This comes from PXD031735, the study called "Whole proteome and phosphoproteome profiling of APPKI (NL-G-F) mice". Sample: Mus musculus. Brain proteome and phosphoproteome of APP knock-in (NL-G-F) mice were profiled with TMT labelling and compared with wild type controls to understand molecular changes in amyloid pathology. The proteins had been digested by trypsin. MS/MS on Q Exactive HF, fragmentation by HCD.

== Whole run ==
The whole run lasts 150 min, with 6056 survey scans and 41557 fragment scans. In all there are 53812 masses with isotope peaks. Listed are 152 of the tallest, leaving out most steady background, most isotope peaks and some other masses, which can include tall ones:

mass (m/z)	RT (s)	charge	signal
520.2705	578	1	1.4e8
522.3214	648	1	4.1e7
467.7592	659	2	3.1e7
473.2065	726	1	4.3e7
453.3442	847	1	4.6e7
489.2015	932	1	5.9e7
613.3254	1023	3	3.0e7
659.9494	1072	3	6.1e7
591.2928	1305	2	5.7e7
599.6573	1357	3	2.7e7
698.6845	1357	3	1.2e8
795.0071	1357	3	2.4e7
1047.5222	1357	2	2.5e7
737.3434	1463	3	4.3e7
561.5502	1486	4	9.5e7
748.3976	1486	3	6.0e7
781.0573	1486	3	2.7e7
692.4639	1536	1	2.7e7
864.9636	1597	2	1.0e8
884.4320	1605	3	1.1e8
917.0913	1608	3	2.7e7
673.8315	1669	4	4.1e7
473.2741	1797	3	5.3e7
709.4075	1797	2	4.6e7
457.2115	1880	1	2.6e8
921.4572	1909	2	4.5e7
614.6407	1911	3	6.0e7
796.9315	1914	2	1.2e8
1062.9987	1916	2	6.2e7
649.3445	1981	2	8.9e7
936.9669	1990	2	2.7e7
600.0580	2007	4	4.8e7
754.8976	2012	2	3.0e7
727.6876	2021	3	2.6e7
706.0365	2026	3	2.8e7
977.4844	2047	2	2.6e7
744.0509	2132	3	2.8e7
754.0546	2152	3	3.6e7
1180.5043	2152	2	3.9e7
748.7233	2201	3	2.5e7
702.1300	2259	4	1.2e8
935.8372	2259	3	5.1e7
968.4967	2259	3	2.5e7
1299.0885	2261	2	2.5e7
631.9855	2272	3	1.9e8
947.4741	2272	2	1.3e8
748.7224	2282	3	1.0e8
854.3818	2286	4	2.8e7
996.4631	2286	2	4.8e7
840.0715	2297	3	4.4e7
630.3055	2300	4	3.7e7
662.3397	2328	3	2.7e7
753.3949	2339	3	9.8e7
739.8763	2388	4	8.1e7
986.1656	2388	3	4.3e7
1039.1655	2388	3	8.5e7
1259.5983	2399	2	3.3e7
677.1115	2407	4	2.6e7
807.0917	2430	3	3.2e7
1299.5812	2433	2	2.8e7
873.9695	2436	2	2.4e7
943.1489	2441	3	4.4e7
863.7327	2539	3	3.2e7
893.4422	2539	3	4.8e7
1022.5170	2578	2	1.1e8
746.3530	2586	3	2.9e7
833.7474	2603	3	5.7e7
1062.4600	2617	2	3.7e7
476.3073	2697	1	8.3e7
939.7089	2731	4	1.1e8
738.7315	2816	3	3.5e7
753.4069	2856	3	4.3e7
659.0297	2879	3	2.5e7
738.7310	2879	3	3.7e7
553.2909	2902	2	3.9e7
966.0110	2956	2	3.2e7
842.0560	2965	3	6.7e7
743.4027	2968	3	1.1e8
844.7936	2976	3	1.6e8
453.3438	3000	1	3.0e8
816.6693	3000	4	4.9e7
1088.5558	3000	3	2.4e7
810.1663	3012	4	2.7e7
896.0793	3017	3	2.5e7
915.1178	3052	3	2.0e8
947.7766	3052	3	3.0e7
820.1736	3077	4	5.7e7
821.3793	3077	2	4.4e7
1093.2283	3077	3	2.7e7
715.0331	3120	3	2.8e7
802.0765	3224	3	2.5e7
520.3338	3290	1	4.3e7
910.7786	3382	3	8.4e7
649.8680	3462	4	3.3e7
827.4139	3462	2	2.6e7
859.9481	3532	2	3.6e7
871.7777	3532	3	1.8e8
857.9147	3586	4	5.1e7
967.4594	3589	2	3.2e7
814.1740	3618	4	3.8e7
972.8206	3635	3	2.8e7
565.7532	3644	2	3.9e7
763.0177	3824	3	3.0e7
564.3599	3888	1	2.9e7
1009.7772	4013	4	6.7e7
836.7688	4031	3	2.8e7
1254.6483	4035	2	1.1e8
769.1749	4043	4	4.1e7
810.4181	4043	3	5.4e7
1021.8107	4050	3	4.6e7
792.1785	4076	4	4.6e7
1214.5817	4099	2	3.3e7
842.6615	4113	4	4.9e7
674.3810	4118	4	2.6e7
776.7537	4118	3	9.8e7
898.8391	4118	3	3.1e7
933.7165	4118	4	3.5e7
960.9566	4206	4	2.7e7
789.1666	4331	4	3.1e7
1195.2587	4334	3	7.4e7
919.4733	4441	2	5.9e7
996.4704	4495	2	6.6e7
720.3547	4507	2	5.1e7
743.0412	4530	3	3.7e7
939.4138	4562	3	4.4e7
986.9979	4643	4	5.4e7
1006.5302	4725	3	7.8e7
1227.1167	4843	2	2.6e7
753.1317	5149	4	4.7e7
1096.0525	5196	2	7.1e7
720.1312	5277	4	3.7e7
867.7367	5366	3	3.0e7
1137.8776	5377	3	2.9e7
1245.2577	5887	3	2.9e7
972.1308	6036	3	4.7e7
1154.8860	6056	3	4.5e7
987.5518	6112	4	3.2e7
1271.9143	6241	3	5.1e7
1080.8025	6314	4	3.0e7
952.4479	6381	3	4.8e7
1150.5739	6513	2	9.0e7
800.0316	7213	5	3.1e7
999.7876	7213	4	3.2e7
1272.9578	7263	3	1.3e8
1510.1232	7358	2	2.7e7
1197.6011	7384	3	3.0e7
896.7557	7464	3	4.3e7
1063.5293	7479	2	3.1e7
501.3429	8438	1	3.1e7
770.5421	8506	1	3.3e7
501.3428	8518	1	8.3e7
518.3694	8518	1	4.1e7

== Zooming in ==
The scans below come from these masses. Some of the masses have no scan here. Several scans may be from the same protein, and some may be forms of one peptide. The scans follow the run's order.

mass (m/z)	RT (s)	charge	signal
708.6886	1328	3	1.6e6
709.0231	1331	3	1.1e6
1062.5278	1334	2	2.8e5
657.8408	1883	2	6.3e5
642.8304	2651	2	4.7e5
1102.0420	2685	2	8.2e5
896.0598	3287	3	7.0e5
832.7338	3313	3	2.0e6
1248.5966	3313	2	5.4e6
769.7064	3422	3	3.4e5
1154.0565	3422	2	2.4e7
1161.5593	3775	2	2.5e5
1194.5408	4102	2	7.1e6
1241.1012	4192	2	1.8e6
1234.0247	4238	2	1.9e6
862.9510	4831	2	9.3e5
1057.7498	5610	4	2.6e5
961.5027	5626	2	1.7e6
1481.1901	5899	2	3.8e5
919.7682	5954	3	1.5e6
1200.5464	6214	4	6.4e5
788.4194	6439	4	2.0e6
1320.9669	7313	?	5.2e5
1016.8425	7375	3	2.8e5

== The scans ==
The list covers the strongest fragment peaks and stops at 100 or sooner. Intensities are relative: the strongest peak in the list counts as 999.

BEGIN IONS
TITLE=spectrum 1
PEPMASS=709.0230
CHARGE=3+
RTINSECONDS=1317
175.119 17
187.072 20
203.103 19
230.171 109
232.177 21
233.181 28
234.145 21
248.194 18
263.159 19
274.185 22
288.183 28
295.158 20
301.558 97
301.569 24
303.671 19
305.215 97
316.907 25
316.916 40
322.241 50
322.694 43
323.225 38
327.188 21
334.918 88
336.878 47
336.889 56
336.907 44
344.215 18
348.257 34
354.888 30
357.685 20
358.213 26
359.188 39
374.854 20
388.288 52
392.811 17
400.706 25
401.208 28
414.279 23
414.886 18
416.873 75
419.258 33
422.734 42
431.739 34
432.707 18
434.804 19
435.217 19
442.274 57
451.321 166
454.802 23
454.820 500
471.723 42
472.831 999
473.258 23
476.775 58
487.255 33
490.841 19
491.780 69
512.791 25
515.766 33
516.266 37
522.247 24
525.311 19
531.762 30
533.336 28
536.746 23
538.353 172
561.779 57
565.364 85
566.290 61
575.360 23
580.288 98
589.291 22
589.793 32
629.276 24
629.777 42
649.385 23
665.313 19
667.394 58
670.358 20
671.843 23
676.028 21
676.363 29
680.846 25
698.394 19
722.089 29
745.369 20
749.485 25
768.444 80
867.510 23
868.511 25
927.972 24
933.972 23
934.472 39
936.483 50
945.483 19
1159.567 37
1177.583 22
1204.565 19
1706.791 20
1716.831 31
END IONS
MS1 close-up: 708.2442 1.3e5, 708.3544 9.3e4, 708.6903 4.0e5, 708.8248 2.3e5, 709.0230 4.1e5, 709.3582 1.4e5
Candidates, best first: {"(tmtpro)-NRS(ph)AEEGEVTESK(tmtpro) picked at isotope +1": 0.80, "another sequence or form": 0.20}
Source protein: 182 kDa tankyrase-1-binding protein (Tnks1bp1, P58871), if the peptide is right
Peak labels: 288.183 = b2++, 305.215 = intact tag, 322.694 = b3-H3PO4++, 358.213 = b4-H3PO4++, 419.258 = b1, 422.734 = b5-H3PO4++, 451.321 = y1, 471.723 = b5++, 487.255 = b6-H3PO4++, 515.766 = b7-H3PO4++, 516.266 = b7-H3PO4++ isotope, 538.353 = y2, 575.360 = b2, 580.288 = b8-H3PO4++, 629.276 = b8++, 629.777 = b8++ isotope, 649.385 = y3-H2O, 667.394 = y3, 676.028 = p-H3PO4+++, 676.363 = p-H3PO4+++ isotope, 768.444 = y4, 867.510 = y5, 868.511 = y5 isotope, 1159.567 = b8-H3PO4

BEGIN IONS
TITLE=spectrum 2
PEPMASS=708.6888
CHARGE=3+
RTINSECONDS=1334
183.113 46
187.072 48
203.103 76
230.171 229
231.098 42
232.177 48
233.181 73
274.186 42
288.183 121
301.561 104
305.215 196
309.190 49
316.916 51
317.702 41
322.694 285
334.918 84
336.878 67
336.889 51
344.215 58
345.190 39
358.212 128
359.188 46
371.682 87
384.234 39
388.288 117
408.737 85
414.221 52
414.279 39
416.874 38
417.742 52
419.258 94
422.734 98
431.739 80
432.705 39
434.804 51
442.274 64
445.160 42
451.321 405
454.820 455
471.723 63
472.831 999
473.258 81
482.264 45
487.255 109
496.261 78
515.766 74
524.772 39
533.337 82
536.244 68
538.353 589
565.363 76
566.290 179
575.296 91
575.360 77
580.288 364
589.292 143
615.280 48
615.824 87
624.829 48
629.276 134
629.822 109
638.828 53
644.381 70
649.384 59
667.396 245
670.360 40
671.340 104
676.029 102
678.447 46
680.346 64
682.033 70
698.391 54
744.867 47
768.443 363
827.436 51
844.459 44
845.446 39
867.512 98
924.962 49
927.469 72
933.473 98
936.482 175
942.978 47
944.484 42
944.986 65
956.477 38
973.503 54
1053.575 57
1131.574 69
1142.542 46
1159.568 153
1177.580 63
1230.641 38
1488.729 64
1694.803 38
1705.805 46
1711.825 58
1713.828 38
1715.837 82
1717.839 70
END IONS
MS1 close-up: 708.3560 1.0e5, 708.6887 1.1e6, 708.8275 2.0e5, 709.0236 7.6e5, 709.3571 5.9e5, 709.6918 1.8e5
Candidates, best first: {"(tmtpro)-NRS(ph)AEEGEVTESK(tmtpro)": 0.99}
Source protein: 182 kDa tankyrase-1-binding protein (Tnks1bp1, P58871)
Peak labels: 187.072 = internal EG, 203.103 = internal TE-CO, 231.098 = internal TE, 288.183 = b2++, 305.215 = intact tag, 322.694 = b3-H3PO4++, 358.212 = b4-H3PO4++, 371.682 = b3++, 419.258 = b1, 422.734 = b5-H3PO4++, 445.160 = internal EEGE, 451.321 = y1, 471.723 = b5++, 487.255 = b6-H3PO4++, 515.766 = b7-H3PO4++, 536.244 = b6++, 538.353 = y2, 575.360 = b2, 580.288 = b8-H3PO4++, 629.276 = b8++, 629.822 = b9-H3PO4++, 644.381 = b3-H3PO4, 649.384 = y3-H2O, 667.396 = y3, 676.029 = p-H3PO4+++, 680.346 = b10-H3PO4++, 744.867 = b11-H3PO4++, 768.443 = y4, 844.459 = b5-H3PO4, 867.512 = y5, 973.503 = b6-H3PO4, 1053.575 = y7, 1159.568 = b8-H3PO4, 1488.729 = b11-H3PO4, 1705.805 = y12

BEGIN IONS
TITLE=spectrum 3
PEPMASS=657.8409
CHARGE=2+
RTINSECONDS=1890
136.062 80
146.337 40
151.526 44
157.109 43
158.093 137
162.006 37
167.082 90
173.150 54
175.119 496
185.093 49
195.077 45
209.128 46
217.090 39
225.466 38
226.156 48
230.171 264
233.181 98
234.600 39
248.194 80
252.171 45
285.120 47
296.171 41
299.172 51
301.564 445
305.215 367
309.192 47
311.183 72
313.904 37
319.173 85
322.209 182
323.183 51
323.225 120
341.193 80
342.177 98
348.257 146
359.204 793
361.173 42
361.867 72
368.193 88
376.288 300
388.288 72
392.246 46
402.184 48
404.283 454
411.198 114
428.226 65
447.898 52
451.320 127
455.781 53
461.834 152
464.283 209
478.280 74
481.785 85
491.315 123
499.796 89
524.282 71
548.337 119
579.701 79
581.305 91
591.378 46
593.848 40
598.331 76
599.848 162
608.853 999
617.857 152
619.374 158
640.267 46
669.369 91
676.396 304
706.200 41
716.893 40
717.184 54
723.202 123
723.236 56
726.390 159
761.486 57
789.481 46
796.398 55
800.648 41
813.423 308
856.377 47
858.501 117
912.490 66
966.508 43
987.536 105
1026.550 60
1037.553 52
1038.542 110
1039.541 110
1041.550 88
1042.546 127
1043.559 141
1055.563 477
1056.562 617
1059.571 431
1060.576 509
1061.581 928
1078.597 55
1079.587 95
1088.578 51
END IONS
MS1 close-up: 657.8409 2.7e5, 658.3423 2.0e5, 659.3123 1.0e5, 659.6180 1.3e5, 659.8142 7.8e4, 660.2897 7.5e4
Candidates, best first: {"(tmtpro)-VSGAGLS(ph)PSR": 0.99}
Source protein: 182 kDa tankyrase-1-binding protein (Tnks1bp1, P58871)
Peak labels: 157.109 = y1-H2O, 158.093 = y1-NH3, 175.119 = y1, 299.172 = internal GAGL, 305.215 = intact tag, 341.193 = y3-H2O, 342.177 = y3-NH3, 359.204 = y3, 376.288 = a1, 404.283 = b1, 428.226 = y4-H3PO4, 491.315 = b2, 548.337 = b3, 591.378 = a4, 598.331 = y6-H3PO4, 608.853 = p-H3PO4++, 619.374 = b4, 669.369 = y7-H3PO4, 676.396 = b5, 726.390 = y8-H3PO4, 761.486 = a6, 789.481 = b6, 813.423 = y9-H3PO4, 858.501 = b7-H3PO4

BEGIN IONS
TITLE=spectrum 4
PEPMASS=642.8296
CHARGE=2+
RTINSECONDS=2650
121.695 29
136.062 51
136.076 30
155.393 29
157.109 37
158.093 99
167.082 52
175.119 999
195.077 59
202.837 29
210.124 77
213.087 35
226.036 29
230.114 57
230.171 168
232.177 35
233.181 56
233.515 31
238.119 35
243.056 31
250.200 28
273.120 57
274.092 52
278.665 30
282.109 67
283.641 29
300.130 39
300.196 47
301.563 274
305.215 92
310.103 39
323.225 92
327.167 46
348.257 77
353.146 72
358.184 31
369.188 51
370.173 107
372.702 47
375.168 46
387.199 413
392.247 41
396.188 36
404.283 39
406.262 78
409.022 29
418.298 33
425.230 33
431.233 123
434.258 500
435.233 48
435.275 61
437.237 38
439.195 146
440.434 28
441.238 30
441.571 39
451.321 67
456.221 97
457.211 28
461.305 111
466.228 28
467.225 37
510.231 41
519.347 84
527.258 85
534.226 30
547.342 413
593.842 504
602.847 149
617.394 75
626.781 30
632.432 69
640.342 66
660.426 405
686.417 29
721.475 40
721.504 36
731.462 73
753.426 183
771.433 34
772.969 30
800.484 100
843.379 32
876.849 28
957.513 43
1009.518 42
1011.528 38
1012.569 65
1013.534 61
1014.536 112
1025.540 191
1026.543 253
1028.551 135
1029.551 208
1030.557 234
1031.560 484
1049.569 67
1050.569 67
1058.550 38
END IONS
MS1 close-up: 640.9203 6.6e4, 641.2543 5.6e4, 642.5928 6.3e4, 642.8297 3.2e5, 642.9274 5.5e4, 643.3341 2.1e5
Candidates, best first: {"(tmtpro)-EILAS(ph)PDR": 0.99}
Source protein: 182 kDa tankyrase-1-binding protein (Tnks1bp1, P58871)
Peak labels: 157.109 = y1-H2O, 158.093 = y1-NH3, 175.119 = y1, 213.087 = internal PD, 273.120 = y2-NH3, 305.215 = intact tag, 369.188 = y3-H2O, 370.173 = y3-NH3, 387.199 = y3, 406.262 = a1, 434.258 = b1, 456.221 = y4-H3PO4, 519.347 = a2, 527.258 = y5-H3PO4, 547.342 = b2, 593.842 = p-H3PO4++, 632.432 = a3, 640.342 = y6-H3PO4, 660.426 = b3, 731.462 = b4, 753.426 = y7-H3PO4, 800.484 = b5-H3PO4, 1012.569 = b7-H3PO4

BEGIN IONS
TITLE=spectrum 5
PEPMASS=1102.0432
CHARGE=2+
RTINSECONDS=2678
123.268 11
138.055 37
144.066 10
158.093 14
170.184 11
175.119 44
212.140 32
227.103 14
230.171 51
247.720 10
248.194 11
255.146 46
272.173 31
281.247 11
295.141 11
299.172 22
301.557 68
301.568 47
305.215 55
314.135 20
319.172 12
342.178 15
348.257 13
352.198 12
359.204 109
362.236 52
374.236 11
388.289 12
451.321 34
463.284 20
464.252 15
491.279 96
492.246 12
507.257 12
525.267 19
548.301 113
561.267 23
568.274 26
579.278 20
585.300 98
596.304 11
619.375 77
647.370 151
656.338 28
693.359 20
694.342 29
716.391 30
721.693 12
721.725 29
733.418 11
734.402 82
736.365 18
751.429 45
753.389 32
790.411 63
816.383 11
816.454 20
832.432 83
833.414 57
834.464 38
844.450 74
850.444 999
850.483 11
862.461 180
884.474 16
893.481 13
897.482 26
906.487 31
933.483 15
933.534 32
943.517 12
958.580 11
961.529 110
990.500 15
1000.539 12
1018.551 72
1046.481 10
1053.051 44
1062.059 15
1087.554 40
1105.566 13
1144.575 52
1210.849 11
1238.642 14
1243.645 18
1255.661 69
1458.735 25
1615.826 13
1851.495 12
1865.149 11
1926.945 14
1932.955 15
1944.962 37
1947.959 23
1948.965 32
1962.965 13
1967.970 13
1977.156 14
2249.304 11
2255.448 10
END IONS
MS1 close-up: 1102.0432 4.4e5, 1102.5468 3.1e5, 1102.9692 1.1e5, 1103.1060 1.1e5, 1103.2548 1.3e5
Candidates, best first: {"(tmtpro)-GEGVSQVGPGT(ph)PPAPESPR": 0.99}
Source protein: 182 kDa tankyrase-1-binding protein (Tnks1bp1, P58871)
Peak labels: 158.093 = y1-NH3, 175.119 = y1, 227.103 = internal PE, 255.146 = y2-NH3, 272.173 = y2, 305.215 = intact tag, 314.135 = internal PES, 342.178 = y3-NH3, 359.204 = y3, 362.236 = b1, 463.284 = a2, 491.279 = b2, 492.246 = internal PPAPE, 548.301 = b3, 568.274 = y5-NH3, 579.278 = internal PPAPES, 585.300 = y5, 619.375 = a4, 647.370 = b4, 656.338 = y6, 716.391 = b5-H2O, 734.402 = b5, 736.365 = y7-NH3, 753.389 = y7, 832.432 = y8-H2O, 833.414 = y8-NH3, 834.464 = a6, 844.450 = b6-H2O, 850.444 = y8, 862.461 = b6, 933.483 = y9-H3PO4, 933.534 = a7, 943.517 = b7-H2O, 961.529 = b7, 990.500 = y10-H3PO4, 1000.539 = b8-H2O, 1018.551 = b8, 1053.051 = p-H3PO4++, 1087.554 = y11-H3PO4, 1144.575 = y12-H3PO4, 1243.645 = y13-H3PO4, 1255.661 = b11-H3PO4, 1458.735 = y15-H3PO4

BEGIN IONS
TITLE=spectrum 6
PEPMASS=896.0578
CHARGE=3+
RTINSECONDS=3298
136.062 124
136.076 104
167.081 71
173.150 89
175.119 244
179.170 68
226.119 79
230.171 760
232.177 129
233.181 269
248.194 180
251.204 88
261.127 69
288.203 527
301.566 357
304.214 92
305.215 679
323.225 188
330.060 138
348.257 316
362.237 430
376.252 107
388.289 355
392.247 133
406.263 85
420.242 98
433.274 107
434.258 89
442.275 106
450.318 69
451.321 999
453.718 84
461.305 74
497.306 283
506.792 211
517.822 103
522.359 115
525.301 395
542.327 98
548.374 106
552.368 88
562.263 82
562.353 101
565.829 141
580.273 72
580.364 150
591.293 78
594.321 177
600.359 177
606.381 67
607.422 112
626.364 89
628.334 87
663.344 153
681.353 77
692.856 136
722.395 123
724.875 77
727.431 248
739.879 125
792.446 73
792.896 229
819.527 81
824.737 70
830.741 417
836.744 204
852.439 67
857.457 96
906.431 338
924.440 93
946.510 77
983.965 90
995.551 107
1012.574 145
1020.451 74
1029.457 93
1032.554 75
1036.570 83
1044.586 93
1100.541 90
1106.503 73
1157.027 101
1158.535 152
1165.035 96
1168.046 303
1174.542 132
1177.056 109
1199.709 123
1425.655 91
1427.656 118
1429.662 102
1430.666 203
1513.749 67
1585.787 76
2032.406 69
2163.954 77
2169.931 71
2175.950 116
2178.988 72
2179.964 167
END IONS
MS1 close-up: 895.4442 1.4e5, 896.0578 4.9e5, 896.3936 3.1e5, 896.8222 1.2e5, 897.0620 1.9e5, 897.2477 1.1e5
Candidates, best first: {"(tmtpro)-GYS(ph)S(ph)QDAEEQDREFEK(tmtpro)": 0.99}
Source protein: 182 kDa tankyrase-1-binding protein (Tnks1bp1, P58871)
Peak labels: 136.076 = immonium Y, 305.215 = intact tag, 362.237 = b1, 451.321 = y1, 497.306 = a2, 506.792 = y5++, 525.301 = b2, 562.263 = internal REFE, 562.353 = y2-H2O, 580.364 = y2, 594.321 = b3-H3PO4, 628.334 = y7++, 692.856 = y8++, 727.431 = y3, 792.896 = y10++, 995.551 = y5-NH3, 1012.574 = y5, 1513.749 = y9

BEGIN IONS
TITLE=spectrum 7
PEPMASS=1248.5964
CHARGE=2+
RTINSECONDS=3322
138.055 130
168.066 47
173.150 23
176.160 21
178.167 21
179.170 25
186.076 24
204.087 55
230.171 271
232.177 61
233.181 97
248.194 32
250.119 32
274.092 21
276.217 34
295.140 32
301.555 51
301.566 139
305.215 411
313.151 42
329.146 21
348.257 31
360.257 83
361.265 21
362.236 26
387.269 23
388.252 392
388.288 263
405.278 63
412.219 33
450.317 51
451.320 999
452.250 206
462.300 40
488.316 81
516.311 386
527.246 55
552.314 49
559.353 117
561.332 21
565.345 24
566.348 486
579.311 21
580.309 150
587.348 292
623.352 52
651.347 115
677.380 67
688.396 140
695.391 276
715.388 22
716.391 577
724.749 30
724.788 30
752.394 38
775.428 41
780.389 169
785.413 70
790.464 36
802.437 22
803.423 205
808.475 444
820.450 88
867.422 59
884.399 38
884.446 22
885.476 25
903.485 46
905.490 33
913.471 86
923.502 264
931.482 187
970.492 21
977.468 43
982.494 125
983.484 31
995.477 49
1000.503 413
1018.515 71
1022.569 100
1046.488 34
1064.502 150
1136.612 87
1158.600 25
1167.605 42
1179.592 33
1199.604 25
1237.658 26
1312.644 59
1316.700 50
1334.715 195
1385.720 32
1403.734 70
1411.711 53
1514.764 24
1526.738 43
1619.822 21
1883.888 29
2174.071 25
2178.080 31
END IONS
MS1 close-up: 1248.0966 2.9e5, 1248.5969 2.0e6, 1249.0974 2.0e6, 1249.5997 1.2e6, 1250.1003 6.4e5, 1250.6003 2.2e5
Candidates, best first: {"(tmtpro)-M(ox)QAESQS(ph)PTNVDLEDK(tmtpro)": 0.99}
Source protein: 182 kDa tankyrase-1-binding protein (Tnks1bp1, P58871)
Peak labels: 295.140 = internal PTN-H2O, 305.215 = intact tag, 313.151 = internal PTN, 329.146 = internal QAE, 412.219 = internal PTNV, 451.320 = y1, 452.250 = b1, 516.311 = b2-CH4SO, 527.246 = internal PTNVD, 552.314 = a2, 566.348 = y2, 580.309 = b2, 587.348 = b3-CH4SO, 623.352 = a3, 651.347 = b3, 677.380 = y3-H2O, 695.391 = y3, 716.391 = b4-CH4SO, 752.394 = a4, 780.389 = b4, 790.464 = y4-H2O, 803.423 = b5-CH4SO, 808.475 = y4, 867.422 = b5, 905.490 = y5-H2O, 923.502 = y5, 931.482 = b6-CH4SO, 977.468 = b6-H2O, 995.477 = b6, 1022.569 = y6, 1064.502 = b7-H3PO4, 1136.612 = y7, 1199.604 = p-H3PO4++, 1237.658 = y8, 1316.700 = y9-H2O, 1334.715 = y9, 1403.734 = y10-H3PO4

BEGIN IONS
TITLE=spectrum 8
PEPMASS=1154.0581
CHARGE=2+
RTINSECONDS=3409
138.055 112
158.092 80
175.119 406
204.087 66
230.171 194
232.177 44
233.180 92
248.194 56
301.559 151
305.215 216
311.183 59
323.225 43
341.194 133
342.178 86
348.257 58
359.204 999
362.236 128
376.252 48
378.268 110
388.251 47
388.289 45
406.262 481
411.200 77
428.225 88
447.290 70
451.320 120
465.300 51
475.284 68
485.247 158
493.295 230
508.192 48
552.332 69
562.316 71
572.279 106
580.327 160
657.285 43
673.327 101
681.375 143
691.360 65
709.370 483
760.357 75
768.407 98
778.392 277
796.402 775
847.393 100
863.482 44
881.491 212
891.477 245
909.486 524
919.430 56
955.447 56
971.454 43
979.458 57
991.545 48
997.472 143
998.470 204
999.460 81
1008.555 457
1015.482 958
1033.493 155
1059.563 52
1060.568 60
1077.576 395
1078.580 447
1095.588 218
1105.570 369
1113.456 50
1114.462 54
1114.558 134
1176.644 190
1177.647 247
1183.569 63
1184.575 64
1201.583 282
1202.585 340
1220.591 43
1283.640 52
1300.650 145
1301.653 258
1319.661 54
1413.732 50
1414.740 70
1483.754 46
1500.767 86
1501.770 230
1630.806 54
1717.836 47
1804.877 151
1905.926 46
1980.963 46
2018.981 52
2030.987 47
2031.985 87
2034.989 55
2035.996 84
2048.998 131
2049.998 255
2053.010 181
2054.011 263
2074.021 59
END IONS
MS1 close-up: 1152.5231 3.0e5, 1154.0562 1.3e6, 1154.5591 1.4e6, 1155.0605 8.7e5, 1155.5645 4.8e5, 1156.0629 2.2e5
Candidates, best first: {"(tmtpro)-TSSESIVSVPASSTSGS(ph)PSR": 0.98}
Source protein: Actin-binding LIM protein 2 (Ablim2, Q8BL65)
Peak labels: 158.092 = y1-NH3, 175.119 = y1, 305.215 = intact tag, 341.194 = y3-H2O, 342.178 = y3-NH3, 359.204 = y3, 378.268 = a1, 406.262 = b1, 428.225 = y4-H3PO4, 465.300 = a2, 475.284 = b2-H2O, 485.247 = y5-H3PO4, 493.295 = b2, 508.192 = y4-H2O, 552.332 = a3, 562.316 = b3-H2O, 572.279 = y6-H3PO4, 580.327 = b3, 673.327 = y7-H3PO4, 681.375 = a4, 691.360 = b4-H2O, 709.370 = b4, 760.357 = y8-H3PO4, 768.407 = a5, 778.392 = b5-H2O, 796.402 = b5, 847.393 = y9-H3PO4, 881.491 = a6, 891.477 = b6-H2O, 909.486 = b6, 1008.555 = b7, 1015.482 = y11-H3PO4, 1077.576 = b8-H2O, 1078.580 = b8-H2O isotope, 1095.588 = b8, 1113.456 = y11, 1114.462 = y11 isotope, 1114.558 = y12-H3PO4, 1176.644 = b9-H2O, 1177.647 = b9-H2O isotope, 1201.583 = y13-H3PO4, 1202.585 = y13-H3PO4 isotope, 1300.650 = y14-H3PO4, 1413.732 = y15-H3PO4, 1414.740 = y15-H3PO4 isotope, 1500.767 = y16-H3PO4

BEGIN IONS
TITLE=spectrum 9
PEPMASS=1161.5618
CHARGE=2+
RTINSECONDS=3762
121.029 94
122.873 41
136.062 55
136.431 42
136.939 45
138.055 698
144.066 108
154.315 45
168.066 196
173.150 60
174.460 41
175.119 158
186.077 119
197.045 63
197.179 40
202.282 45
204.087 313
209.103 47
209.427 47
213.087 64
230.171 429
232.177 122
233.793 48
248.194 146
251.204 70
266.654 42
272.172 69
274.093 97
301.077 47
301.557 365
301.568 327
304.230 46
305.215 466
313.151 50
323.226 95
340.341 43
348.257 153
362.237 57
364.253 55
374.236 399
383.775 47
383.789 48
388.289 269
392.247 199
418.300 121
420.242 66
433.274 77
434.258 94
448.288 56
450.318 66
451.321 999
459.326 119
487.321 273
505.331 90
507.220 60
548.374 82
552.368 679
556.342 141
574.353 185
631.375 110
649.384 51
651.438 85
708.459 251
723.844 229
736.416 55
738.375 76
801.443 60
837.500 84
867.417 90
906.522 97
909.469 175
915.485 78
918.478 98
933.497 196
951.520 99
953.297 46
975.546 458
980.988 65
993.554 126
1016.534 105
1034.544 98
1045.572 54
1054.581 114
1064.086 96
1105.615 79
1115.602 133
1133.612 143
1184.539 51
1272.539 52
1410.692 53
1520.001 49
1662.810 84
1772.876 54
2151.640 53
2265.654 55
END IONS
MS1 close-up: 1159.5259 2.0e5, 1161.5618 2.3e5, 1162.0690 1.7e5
Candidates, best first: {"(tmtpro)-SLSGSTNT(ph)VSS(ph)EGVTK(tmtpro)": 0.50, "(tmtpro)-SLSGST(ph)NTVSS(ph)EGVTK(tmtpro)": 0.30, "(tmtpro)-SLSGSTNT(ph)VS(ph)SEGVTK(tmtpro)": 0.05, "another sequence or form": 0.15}
These differ only in where the modification sits.
Source protein: Syntaxin-binding protein 5-like (Stxbp5l, Q5DQR4)
Peak labels under the best match: 305.215 = intact tag, 364.253 = a1, 392.247 = b1, 451.321 = y1, 487.321 = b2-H2O, 505.331 = b2, 552.368 = y2, 574.353 = b3-H2O, 631.375 = b4-H2O, 649.384 = b4, 651.438 = y3, 708.459 = y4, 736.416 = b5, 837.500 = y5, 906.522 = y6-H3PO4, 933.497 = b7-H2O, 993.554 = y7-H3PO4, 1034.544 = b8-H3PO4, 1133.612 = b9-H3PO4

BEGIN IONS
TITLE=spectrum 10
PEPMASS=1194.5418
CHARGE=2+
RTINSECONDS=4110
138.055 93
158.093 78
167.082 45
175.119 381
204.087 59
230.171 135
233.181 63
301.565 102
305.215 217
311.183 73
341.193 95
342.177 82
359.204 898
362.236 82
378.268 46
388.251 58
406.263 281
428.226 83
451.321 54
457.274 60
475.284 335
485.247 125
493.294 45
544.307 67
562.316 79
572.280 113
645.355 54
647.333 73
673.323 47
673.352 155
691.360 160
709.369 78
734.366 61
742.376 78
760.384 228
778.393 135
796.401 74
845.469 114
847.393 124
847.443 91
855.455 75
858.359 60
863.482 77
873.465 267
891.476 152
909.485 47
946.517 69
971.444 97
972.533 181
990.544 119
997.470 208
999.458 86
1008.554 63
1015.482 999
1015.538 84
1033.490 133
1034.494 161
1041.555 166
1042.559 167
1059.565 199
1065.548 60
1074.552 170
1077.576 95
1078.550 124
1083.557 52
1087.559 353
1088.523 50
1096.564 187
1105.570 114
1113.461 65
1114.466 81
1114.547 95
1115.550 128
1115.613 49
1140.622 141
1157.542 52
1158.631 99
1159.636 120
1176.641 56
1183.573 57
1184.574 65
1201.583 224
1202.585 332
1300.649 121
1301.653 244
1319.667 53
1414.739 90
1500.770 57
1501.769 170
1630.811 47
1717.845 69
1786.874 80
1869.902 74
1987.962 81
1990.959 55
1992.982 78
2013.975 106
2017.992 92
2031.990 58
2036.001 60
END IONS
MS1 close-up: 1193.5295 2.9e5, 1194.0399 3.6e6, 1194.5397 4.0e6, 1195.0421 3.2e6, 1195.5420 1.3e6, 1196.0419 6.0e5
Candidates, best first: {"(tmtpro)-TSS(ph)ESIVSVPASSTSGS(ph)PSR picked at isotope +1": 0.80, "(tmtpro)-TSSES(ph)IVSVPASSTSGS(ph)PSR picked at isotope +1": 0.10, "(tmtpro)-TS(ph)SESIVSVPASSTSGS(ph)PSR picked at isotope +1": 0.05}
These differ only in where the modification sits.
Source protein: Actin-binding LIM protein 2 (Ablim2, Q8BL65)
Peak labels under the best match: 158.093 = y1-NH3, 175.119 = y1, 305.215 = intact tag, 341.193 = y3-H2O, 342.177 = y3-NH3, 359.204 = y3, 378.268 = a1, 406.263 = b1, 428.226 = y4-H3PO4, 475.284 = b2-H2O, 485.247 = y5-H3PO4, 493.294 = b2, 562.316 = b3-H3PO4, 572.280 = y6-H3PO4, 673.323 = y7-H3PO4, 691.360 = b4-H3PO4, 778.393 = b5-H3PO4, 847.393 = y9-H3PO4, 858.359 = b5-H2O, 891.476 = b6-H3PO4, 971.444 = b6-H2O, 990.544 = b7-H3PO4, 1015.482 = y11-H3PO4, 1077.576 = b8-H3PO4, 1088.523 = b7, 1113.461 = y11, 1114.466 = y11 isotope, 1114.547 = y12-H3PO4, 1115.550 = y12-H3PO4 isotope, 1157.542 = b8-H2O, 1176.641 = b9-H3PO4, 1201.583 = y13-H3PO4, 1202.585 = y13-H3PO4 isotope, 1300.649 = y14-H3PO4, 1301.653 = y14-H3PO4 isotope, 1500.770 = y16-H3PO4, 1501.769 = y16-H3PO4 isotope

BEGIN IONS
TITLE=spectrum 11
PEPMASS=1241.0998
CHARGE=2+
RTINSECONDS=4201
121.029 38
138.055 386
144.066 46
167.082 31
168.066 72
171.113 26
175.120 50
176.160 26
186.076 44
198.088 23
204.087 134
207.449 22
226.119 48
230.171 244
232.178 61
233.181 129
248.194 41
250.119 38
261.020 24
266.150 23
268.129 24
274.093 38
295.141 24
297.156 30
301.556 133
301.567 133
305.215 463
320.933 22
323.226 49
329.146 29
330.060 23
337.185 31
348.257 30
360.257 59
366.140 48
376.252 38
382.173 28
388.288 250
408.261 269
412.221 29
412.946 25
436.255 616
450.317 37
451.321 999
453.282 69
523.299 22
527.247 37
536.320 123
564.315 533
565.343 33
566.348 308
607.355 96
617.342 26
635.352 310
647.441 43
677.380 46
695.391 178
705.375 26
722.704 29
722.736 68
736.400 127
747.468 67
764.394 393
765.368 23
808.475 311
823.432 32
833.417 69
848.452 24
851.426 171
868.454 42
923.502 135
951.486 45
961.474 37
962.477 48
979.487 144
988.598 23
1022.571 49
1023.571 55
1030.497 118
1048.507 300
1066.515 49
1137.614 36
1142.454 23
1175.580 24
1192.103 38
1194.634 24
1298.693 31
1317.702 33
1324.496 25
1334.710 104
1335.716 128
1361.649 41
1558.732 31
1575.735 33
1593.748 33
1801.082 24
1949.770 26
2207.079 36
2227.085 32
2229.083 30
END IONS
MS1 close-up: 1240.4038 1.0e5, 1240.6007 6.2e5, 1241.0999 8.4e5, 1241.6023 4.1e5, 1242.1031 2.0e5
Against scan 7, the neutral mass is about 14.99 Da lighter. Shared peaks include that scan's y1, y2, y3, y4, y5 and y6.
Candidates, best first: {"(tmtpro)-MQAESQS(ph)PTN(deam)VDLEDK(tmtpro)": 0.80, "(tmtpro)-MQAESQS(ph)PTNVDLEDK(tmtpro) picked at isotope +1": 0.10}
The 1 Da shift has two readings: isotope or deamidation.
Source protein: 182 kDa tankyrase-1-binding protein (Tnks1bp1, P58871)
Peak labels under the best match: 305.215 = intact tag, 329.146 = internal QAE, 408.261 = a1, 436.255 = b1, 451.321 = y1, 536.320 = a2, 564.315 = b2, 566.348 = y2, 607.355 = a3, 617.342 = b3-H2O, 635.352 = b3, 677.380 = y3-H2O, 695.391 = y3, 736.400 = a4, 764.394 = b4, 808.475 = y4, 823.432 = a5, 833.417 = b5-H2O, 851.426 = b5, 923.502 = y5, 951.486 = a6, 961.474 = b6-H2O, 979.487 = b6, 1022.571 = y6, 1023.571 = y6 isotope, 1048.507 = b7-H3PO4, 1192.103 = p-H3PO4++, 1575.735 = b12-H3PO4

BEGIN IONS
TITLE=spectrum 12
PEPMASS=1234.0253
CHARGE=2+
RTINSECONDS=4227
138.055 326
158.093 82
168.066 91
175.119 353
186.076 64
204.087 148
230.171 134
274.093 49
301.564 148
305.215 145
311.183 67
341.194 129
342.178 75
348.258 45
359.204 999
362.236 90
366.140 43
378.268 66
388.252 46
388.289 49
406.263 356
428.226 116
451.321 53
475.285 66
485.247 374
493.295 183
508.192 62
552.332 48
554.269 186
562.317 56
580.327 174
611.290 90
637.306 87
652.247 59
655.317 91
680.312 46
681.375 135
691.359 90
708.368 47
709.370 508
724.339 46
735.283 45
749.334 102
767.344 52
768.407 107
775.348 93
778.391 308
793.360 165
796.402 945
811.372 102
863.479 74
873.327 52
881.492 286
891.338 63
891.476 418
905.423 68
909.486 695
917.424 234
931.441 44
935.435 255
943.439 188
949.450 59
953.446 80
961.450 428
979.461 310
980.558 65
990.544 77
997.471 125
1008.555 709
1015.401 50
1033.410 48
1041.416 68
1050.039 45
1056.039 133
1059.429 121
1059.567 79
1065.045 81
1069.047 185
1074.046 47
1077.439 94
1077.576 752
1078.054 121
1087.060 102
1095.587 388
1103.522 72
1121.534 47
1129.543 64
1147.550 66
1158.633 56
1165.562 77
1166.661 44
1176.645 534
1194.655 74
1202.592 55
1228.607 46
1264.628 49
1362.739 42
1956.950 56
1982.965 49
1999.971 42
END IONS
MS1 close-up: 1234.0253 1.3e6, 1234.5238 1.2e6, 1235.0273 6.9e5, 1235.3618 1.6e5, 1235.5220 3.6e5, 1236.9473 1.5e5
Candidates, best first: {"(tmtpro)-TSSESIVSVPAS(ph)S(ph)TSGS(ph)PSR": 0.45, "(tmtpro)-TSSESIVSVPASS(ph)T(ph)SGS(ph)PSR": 0.25, "(tmtpro)-TSSESIVSVPAS(ph)ST(ph)SGS(ph)PSR": 0.25}
These differ only in where the modification sits.
Source protein: Actin-binding LIM protein 2 (Ablim2, Q8BL65)
Peak labels under the best match: 158.093 = y1-NH3, 175.119 = y1, 305.215 = intact tag, 341.194 = y3-H2O, 342.178 = y3-NH3, 359.204 = y3, 378.268 = a1, 406.263 = b1, 428.226 = y4-H3PO4, 475.285 = b2-H2O, 485.247 = y5-H3PO4, 493.295 = b2, 508.192 = y4-H2O, 552.332 = a3, 562.317 = b3-H2O, 580.327 = b3, 652.247 = y6-H2O, 681.375 = a4, 691.359 = b4-H2O, 709.370 = b4, 768.407 = a5, 778.391 = b5-H2O, 796.402 = b5, 881.492 = a6, 891.476 = b6-H2O, 909.486 = b6, 980.558 = a7, 990.544 = b7-H2O, 1008.555 = b7, 1077.576 = b8-H2O, 1095.587 = b8, 1166.661 = a9, 1176.645 = b9-H2O, 1194.655 = b9, 1362.739 = b11

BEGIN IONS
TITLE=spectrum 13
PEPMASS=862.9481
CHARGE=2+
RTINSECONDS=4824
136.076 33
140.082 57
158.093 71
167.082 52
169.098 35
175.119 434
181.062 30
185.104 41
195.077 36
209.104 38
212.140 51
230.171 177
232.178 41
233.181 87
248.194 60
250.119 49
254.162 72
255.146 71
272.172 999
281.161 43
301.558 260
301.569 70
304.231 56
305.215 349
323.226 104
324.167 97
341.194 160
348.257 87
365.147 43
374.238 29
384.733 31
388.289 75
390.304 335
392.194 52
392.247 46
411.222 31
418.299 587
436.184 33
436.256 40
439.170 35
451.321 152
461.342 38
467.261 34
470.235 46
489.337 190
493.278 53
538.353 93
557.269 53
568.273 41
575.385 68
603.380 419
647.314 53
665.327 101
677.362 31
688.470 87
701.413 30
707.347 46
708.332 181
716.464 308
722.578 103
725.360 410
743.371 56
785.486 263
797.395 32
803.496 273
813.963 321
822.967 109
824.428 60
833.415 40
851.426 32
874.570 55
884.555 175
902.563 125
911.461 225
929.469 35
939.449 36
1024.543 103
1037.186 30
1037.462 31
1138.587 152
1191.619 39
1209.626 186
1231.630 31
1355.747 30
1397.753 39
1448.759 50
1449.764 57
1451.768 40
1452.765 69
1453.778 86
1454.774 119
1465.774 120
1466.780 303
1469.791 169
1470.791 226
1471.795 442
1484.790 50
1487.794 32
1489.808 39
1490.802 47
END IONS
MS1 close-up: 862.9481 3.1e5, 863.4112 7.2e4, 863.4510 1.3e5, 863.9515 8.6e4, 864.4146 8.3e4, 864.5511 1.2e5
Candidates, best first: {"(tmtpro)-LANISVPASES(ph)PR": 0.99}
Source protein: 182 kDa tankyrase-1-binding protein (Tnks1bp1, P58871)
Peak labels: 158.093 = y1-NH3, 169.098 = internal PA, 175.119 = y1, 254.162 = y2-H2O, 255.146 = y2-NH3, 272.172 = y2, 305.215 = intact tag, 341.194 = y3-H3PO4, 390.304 = a1, 418.299 = b1, 439.170 = y3, 461.342 = a2, 470.235 = y4-H3PO4, 489.337 = b2, 557.269 = y5-H3PO4, 575.385 = a3, 603.380 = b3, 688.470 = a4, 716.464 = b4, 725.360 = y7-H3PO4, 785.486 = b5-H2O, 803.496 = b5, 813.963 = p-H3PO4++, 824.428 = y8-H3PO4, 874.570 = a6, 884.555 = b6-H2O, 902.563 = b6, 911.461 = y9-H3PO4, 1024.543 = y10-H3PO4, 1138.587 = y11-H3PO4, 1209.626 = y12-H3PO4, 1355.747 = b11-H3PO4

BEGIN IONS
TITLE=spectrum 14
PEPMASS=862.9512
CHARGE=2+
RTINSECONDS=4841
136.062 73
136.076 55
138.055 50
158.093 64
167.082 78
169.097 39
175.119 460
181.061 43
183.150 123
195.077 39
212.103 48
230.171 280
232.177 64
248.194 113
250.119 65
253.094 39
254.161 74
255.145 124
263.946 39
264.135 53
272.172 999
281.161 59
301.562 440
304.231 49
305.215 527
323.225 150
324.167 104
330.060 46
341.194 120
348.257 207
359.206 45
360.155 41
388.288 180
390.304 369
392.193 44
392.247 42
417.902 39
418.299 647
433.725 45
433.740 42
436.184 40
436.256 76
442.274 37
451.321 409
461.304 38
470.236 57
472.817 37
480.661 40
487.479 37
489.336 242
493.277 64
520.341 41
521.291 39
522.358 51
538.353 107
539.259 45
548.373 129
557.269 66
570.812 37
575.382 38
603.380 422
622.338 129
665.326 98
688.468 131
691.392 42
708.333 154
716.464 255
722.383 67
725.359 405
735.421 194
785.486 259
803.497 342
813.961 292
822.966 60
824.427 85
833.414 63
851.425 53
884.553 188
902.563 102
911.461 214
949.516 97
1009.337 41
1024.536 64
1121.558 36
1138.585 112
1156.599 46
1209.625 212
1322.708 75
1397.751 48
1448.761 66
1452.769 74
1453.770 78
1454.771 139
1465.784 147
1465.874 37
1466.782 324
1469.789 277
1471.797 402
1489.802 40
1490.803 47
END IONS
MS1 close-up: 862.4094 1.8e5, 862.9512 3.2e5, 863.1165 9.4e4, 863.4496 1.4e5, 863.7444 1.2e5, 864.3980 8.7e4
The same precursor as scan 13 and at about the same time. Shared peaks include scan 13's b1, b2, b3, b4, b5, b6, y1 and y2.
Candidates, best first: {"(tmtpro)-LANISVPASES(ph)PR": 0.90, "(tmtpro)-LANISVPAS(ph)ESPR": 0.10}
These differ only in where the modification sits.
Source protein: 182 kDa tankyrase-1-binding protein (Tnks1bp1, P58871)
Peak labels under the best match: 158.093 = y1-NH3, 169.097 = internal PA, 175.119 = y1, 254.161 = y2-H2O, 255.145 = y2-NH3, 272.172 = y2, 305.215 = intact tag, 341.194 = y3-H3PO4, 390.304 = a1, 418.299 = b1, 470.236 = y4-H3PO4, 489.336 = b2, 557.269 = y5-H3PO4, 575.382 = a3, 603.380 = b3, 688.468 = a4, 716.464 = b4, 725.359 = y7-H3PO4, 785.486 = b5-H2O, 803.497 = b5, 813.961 = p-H3PO4++, 824.427 = y8-H3PO4, 884.553 = b6-H2O, 902.563 = b6, 911.461 = y9-H3PO4, 1024.536 = y10-H3PO4, 1138.585 = y11-H3PO4, 1209.625 = y12-H3PO4

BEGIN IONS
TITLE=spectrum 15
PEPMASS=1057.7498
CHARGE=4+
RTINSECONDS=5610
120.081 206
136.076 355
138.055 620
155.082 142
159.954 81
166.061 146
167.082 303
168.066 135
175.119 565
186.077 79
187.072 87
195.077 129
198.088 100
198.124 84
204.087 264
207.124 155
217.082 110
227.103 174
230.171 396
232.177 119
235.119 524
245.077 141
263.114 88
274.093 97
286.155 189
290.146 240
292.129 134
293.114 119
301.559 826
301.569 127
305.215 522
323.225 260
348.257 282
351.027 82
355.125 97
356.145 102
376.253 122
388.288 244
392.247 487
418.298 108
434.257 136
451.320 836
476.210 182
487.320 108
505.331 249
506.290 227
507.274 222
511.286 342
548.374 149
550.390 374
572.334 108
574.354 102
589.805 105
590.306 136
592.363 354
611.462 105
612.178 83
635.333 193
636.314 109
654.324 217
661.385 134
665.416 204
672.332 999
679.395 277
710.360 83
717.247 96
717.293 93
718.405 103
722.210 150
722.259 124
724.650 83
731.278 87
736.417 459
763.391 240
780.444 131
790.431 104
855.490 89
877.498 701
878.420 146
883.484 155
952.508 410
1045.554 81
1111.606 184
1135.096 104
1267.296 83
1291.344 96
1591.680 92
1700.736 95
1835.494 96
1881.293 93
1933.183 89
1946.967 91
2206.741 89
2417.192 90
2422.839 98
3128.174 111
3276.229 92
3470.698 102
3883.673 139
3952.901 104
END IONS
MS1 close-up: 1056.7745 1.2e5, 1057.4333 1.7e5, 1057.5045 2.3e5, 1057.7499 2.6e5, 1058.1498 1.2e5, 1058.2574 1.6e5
Candidates, best first: {"(tmtpro)-SLSSGFS(ph)PEEAQQQ(deam)DEEFEK(tmtpro)K(tmtpro)T(ph)PVGEDR": 0.25, "(tmtpro)-SLSSGFS(ph)PEEAQQQDEEFEK(tmtpro)K(tmtpro)T(ph)PVGEDR picked at isotope +1": 0.20, "(tmtpro)-SLSSGFS(ph)PEEAQQ(deam)QDEEFEK(tmtpro)K(tmtpro)T(ph)PVGEDR": 0.20, "(tmtpro)-SLSSGFS(ph)PEEAQ(deam)QQDEEFEK(tmtpro)K(tmtpro)T(ph)PVGEDR": 0.20}
The 1 Da shift has two readings: isotope or deamidation.
Source protein: 182 kDa tankyrase-1-binding protein (Tnks1bp1, P58871)
Peak labels under the best match: 120.081 = immonium F, 175.119 = y1, 290.146 = y2, 292.129 = internal SGF, 305.215 = intact tag, 356.145 = internal PEE, 392.247 = b1, 476.210 = y4, 487.320 = b2-H2O, 505.331 = b2, 574.354 = b3-H2O, 592.363 = b3, 654.324 = y6-H2O, 661.385 = b4-H2O, 672.332 = y6, 679.395 = b4, 718.405 = b5-H2O, 736.417 = b5, 855.490 = a6, 883.484 = b6, 952.508 = b7-H3PO4, 1135.096 = y14-H3PO4++

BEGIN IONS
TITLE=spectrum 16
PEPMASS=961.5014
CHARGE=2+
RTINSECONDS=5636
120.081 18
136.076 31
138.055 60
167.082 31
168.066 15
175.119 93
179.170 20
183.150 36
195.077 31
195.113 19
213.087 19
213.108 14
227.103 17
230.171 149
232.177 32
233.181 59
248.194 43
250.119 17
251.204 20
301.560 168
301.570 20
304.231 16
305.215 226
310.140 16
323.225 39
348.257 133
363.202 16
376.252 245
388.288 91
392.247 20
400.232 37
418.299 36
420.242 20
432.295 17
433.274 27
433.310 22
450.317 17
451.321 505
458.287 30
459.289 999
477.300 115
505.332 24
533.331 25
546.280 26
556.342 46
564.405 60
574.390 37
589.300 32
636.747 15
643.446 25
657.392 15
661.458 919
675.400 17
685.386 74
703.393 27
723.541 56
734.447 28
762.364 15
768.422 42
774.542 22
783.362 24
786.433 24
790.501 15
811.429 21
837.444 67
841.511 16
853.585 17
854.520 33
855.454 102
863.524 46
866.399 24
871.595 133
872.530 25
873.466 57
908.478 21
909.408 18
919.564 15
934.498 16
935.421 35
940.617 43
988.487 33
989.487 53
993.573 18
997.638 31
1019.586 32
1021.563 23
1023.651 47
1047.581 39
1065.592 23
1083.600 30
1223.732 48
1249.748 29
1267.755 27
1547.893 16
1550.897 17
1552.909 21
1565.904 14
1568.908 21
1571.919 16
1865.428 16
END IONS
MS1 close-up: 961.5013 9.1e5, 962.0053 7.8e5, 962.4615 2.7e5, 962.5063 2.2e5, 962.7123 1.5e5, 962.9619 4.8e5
Candidates, best first: {"(tmtpro)-AT(ph)PETS(ph)PLPLK(tmtpro)": 0.98}
Source protein: GRB2-associated and regulator of MAPK protein (Garem1, Q3UFT3)
Peak labels: 227.103 = internal PE, 305.215 = intact tag, 348.257 = a1, 376.252 = b1, 433.310 = y1-H2O, 451.321 = y1, 459.289 = b2-H3PO4, 556.342 = b3-H3PO4, 564.405 = y2, 643.446 = y3-H2O, 661.458 = y3, 685.386 = b4-H3PO4, 774.542 = y4, 783.362 = b4, 786.433 = b5-H3PO4, 866.399 = b5-H2O, 871.595 = y5, 940.617 = y6-H3PO4, 1021.563 = y6-NH3, 1267.755 = y9-H3PO4

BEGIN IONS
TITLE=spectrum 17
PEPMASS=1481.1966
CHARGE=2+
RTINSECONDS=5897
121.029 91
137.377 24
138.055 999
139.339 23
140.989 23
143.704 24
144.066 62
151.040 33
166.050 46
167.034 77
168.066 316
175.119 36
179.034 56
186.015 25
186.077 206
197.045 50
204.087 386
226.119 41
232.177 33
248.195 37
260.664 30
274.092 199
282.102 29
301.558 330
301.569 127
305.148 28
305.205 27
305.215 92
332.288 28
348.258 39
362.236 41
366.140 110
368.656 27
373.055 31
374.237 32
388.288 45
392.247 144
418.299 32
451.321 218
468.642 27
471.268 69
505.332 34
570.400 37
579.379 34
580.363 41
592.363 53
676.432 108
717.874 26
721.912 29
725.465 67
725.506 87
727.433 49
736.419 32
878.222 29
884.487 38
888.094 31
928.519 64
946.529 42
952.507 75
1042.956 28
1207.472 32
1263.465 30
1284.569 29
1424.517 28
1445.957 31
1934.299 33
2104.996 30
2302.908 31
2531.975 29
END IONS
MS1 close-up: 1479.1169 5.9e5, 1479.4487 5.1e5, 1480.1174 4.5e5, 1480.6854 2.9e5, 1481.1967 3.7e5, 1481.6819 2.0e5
Candidates, best first: {"(tmtpro)-SLSSGFS(ph)PEEAQQQDEEFEK(tmtpro) picked at isotope +1": 0.85, "another sequence or form": 0.15}
Source protein: 182 kDa tankyrase-1-binding protein (Tnks1bp1, P58871)
Peak labels: 305.215 = intact tag, 392.247 = b1, 451.321 = y1, 505.332 = b2, 580.363 = y2, 592.363 = b3, 727.433 = y3, 736.419 = b5, 952.507 = b7-H3PO4

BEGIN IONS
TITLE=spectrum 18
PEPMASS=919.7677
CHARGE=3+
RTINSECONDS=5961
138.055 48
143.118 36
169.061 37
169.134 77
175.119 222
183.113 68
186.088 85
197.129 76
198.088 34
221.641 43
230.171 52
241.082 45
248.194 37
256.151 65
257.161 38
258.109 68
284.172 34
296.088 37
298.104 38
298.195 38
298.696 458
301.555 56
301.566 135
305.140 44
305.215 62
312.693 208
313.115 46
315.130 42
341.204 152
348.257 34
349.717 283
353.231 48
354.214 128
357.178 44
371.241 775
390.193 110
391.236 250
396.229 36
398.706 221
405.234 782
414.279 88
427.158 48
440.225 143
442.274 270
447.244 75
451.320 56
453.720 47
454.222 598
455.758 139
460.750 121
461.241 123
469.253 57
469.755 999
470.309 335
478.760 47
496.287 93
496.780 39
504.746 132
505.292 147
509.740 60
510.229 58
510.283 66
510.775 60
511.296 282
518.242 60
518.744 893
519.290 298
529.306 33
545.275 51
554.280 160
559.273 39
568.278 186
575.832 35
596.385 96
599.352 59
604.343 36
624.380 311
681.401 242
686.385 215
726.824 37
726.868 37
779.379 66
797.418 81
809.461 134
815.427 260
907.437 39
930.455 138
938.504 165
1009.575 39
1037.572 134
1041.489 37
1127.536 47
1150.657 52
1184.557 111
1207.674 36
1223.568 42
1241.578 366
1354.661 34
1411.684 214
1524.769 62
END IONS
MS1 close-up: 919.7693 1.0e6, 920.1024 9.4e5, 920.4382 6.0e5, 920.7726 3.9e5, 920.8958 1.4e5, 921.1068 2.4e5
Candidates, best first: {"(tmtpro)-HS(ph)LGQEVIGIGGS(ph)QDESEVPVR": 0.99}
Source protein: 182 kDa tankyrase-1-binding protein (Tnks1bp1, P58871)
Peak labels: 169.134 = internal VP-CO, 175.119 = y1, 186.088 = internal GQ, 197.129 = internal VP, 221.641 = b1++, 256.151 = b2-H3PO4++, 257.161 = y2-NH3, 258.109 = internal QE, 305.140 = b2++, 305.215 = intact tag, 312.693 = b3-H3PO4++, 315.130 = internal GQE, 341.204 = b4-H3PO4++, 353.231 = y3-H2O, 354.214 = y3-NH3, 357.178 = internal QEV, 371.241 = y3, 390.193 = b4++, 405.234 = b5-H3PO4++, 414.279 = a1, 442.274 = b1, 454.222 = b5++, 469.755 = b6-H3PO4++, 470.309 = y4, 509.740 = b6-H2O++, 510.229 = b6-NH3++, 511.296 = b2-H3PO4, 518.744 = b6++, 519.290 = b7-H3PO4++, 559.273 = b7-H2O++, 568.278 = b7++, 575.832 = b8-H3PO4++, 599.352 = y5, 604.343 = b9-H3PO4++, 624.380 = b3-H3PO4, 681.401 = b4-H3PO4, 686.385 = y6, 726.824 = y13++, 779.379 = b4, 797.418 = y7-H2O, 809.461 = b5-H3PO4, 815.427 = y7, 907.437 = b5, 930.455 = y8, 938.504 = b6-H3PO4, 1037.572 = b7-H3PO4, 1041.489 = y9-NH3, 1127.536 = y10-H3PO4, 1150.657 = b8-H3PO4, 1184.557 = y11-H3PO4, 1207.674 = b9-H3PO4, 1241.578 = y12-H3PO4, 1354.661 = y13-H3PO4, 1411.684 = y14-H3PO4, 1524.769 = y15-H3PO4

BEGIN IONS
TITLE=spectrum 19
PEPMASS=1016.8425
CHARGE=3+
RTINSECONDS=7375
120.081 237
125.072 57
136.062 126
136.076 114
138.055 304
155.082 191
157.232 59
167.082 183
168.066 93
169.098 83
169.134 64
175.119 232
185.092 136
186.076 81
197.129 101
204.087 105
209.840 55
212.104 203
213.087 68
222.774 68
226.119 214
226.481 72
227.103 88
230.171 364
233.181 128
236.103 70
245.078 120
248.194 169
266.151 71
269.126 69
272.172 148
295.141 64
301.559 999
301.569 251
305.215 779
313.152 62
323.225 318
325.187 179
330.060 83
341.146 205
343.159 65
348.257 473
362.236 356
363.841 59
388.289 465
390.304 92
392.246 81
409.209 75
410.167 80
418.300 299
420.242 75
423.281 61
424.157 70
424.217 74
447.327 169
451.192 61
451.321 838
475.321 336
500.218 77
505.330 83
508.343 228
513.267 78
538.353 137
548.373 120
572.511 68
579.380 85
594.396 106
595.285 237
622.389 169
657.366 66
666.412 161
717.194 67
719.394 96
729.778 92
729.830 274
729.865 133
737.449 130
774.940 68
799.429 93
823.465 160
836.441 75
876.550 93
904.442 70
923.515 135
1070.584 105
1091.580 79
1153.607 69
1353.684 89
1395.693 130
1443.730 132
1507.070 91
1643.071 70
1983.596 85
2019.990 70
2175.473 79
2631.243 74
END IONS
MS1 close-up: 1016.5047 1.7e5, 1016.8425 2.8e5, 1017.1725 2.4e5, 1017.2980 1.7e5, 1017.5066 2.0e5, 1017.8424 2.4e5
Candidates, best first: {"(tmtpro)-GLFGGSGQT(ph)FDREELFGEASAGK(tmtpro)": 0.70, "(tmtpro)-GLFGGS(ph)GQTFDREELFGEASAGK(tmtpro)": 0.25}
These differ only in where the modification sits.
Source protein: Syntaxin-binding protein 5-like (Stxbp5l, Q5DQR4)
Peak labels under the best match: 120.081 = immonium F, 305.215 = intact tag, 362.236 = b1, 447.327 = a2, 451.321 = y1, 475.321 = b2, 508.343 = y2, 579.380 = y3, 594.396 = a3, 622.389 = b3, 666.412 = y4, 737.449 = y5, 799.429 = y12++, 823.465 = b6, 923.515 = y7, 1070.584 = y8, 1091.580 = b9-H3PO4, 1353.684 = b11-H3PO4

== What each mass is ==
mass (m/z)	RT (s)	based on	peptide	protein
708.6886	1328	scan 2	(tmtpro)-NRS(ph)AEEGEVTESK(tmtpro)	Tnks1bp1
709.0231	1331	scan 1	(tmtpro)-NRS(ph)AEEGEVTESK(tmtpro) picked at isotope +1 (uncertain)	Tnks1bp1, if the peptide is right
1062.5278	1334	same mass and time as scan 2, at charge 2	(tmtpro)-NRS(ph)AEEGEVTESK(tmtpro)	Tnks1bp1
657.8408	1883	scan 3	(tmtpro)-VSGAGLS(ph)PSR	Tnks1bp1
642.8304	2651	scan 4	(tmtpro)-EILAS(ph)PDR	Tnks1bp1
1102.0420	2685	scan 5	(tmtpro)-GEGVSQVGPGT(ph)PPAPESPR	Tnks1bp1
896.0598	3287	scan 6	(tmtpro)-GYS(ph)S(ph)QDAEEQDREFEK(tmtpro)	Tnks1bp1
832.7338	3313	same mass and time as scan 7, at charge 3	(tmtpro)-M(ox)QAESQS(ph)PTNVDLEDK(tmtpro)	Tnks1bp1
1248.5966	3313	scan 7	(tmtpro)-M(ox)QAESQS(ph)PTNVDLEDK(tmtpro)	Tnks1bp1
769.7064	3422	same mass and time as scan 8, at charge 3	(tmtpro)-TSSESIVSVPASSTSGS(ph)PSR	Ablim2
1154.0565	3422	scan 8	(tmtpro)-TSSESIVSVPASSTSGS(ph)PSR	Ablim2
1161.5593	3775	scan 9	(tmtpro)-SLSGSTNT(ph)VSS(ph)EGVTK(tmtpro) (site uncertain)	Stxbp5l
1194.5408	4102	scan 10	(tmtpro)-TSS(ph)ESIVSVPASSTSGS(ph)PSR picked at isotope +1 (site uncertain)	Ablim2
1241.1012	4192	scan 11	(tmtpro)-MQAESQS(ph)PTN(deam)VDLEDK(tmtpro) (uncertain)	Tnks1bp1
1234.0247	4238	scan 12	(tmtpro)-TSSESIVSVPAS(ph)S(ph)TSGS(ph)PSR (site uncertain)	Ablim2
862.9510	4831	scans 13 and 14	(tmtpro)-LANISVPASES(ph)PR	Tnks1bp1
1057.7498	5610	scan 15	(tmtpro)-SLSSGFS(ph)PEEAQQQ(deam)DEEFEK(tmtpro)K(tmtpro)T(ph)PVGEDR (uncertain)	Tnks1bp1
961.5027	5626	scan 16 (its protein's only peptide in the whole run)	(tmtpro)-AT(ph)PETS(ph)PLPLK(tmtpro)	Garem1 (rests on one peptide)
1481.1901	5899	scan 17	(tmtpro)-SLSSGFS(ph)PEEAQQQDEEFEK(tmtpro) picked at isotope +1	Tnks1bp1
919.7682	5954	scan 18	(tmtpro)-HS(ph)LGQEVIGIGGS(ph)QDESEVPVR	Tnks1bp1
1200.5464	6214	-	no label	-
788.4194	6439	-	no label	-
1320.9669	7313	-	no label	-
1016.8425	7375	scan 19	(tmtpro)-GLFGGSGQT(ph)FDREELFGEASAGK(tmtpro) (site uncertain)	Stxbp5l

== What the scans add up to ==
- Scans 2, 3, 4, 5, 6, 7, 11, 13, 14, 15, 17 and 18: 10 peptides of 182 kDa tankyrase-1-binding protein (Tnks1bp1, P58871). These scans cover residues 174-181, 290-302, 523-541, 795-816, 909-924, 974-1001, 1057-1072, 1125-1134 and 1655-1667 of its 1720 residues. Scan 1 may belong here too.
- Scans 9 and 19: 2 peptides of Syntaxin-binding protein 5-like (Stxbp5l, Q5DQR4). These scans cover residues 588-603 and 1084-1106 of its 1185 residues.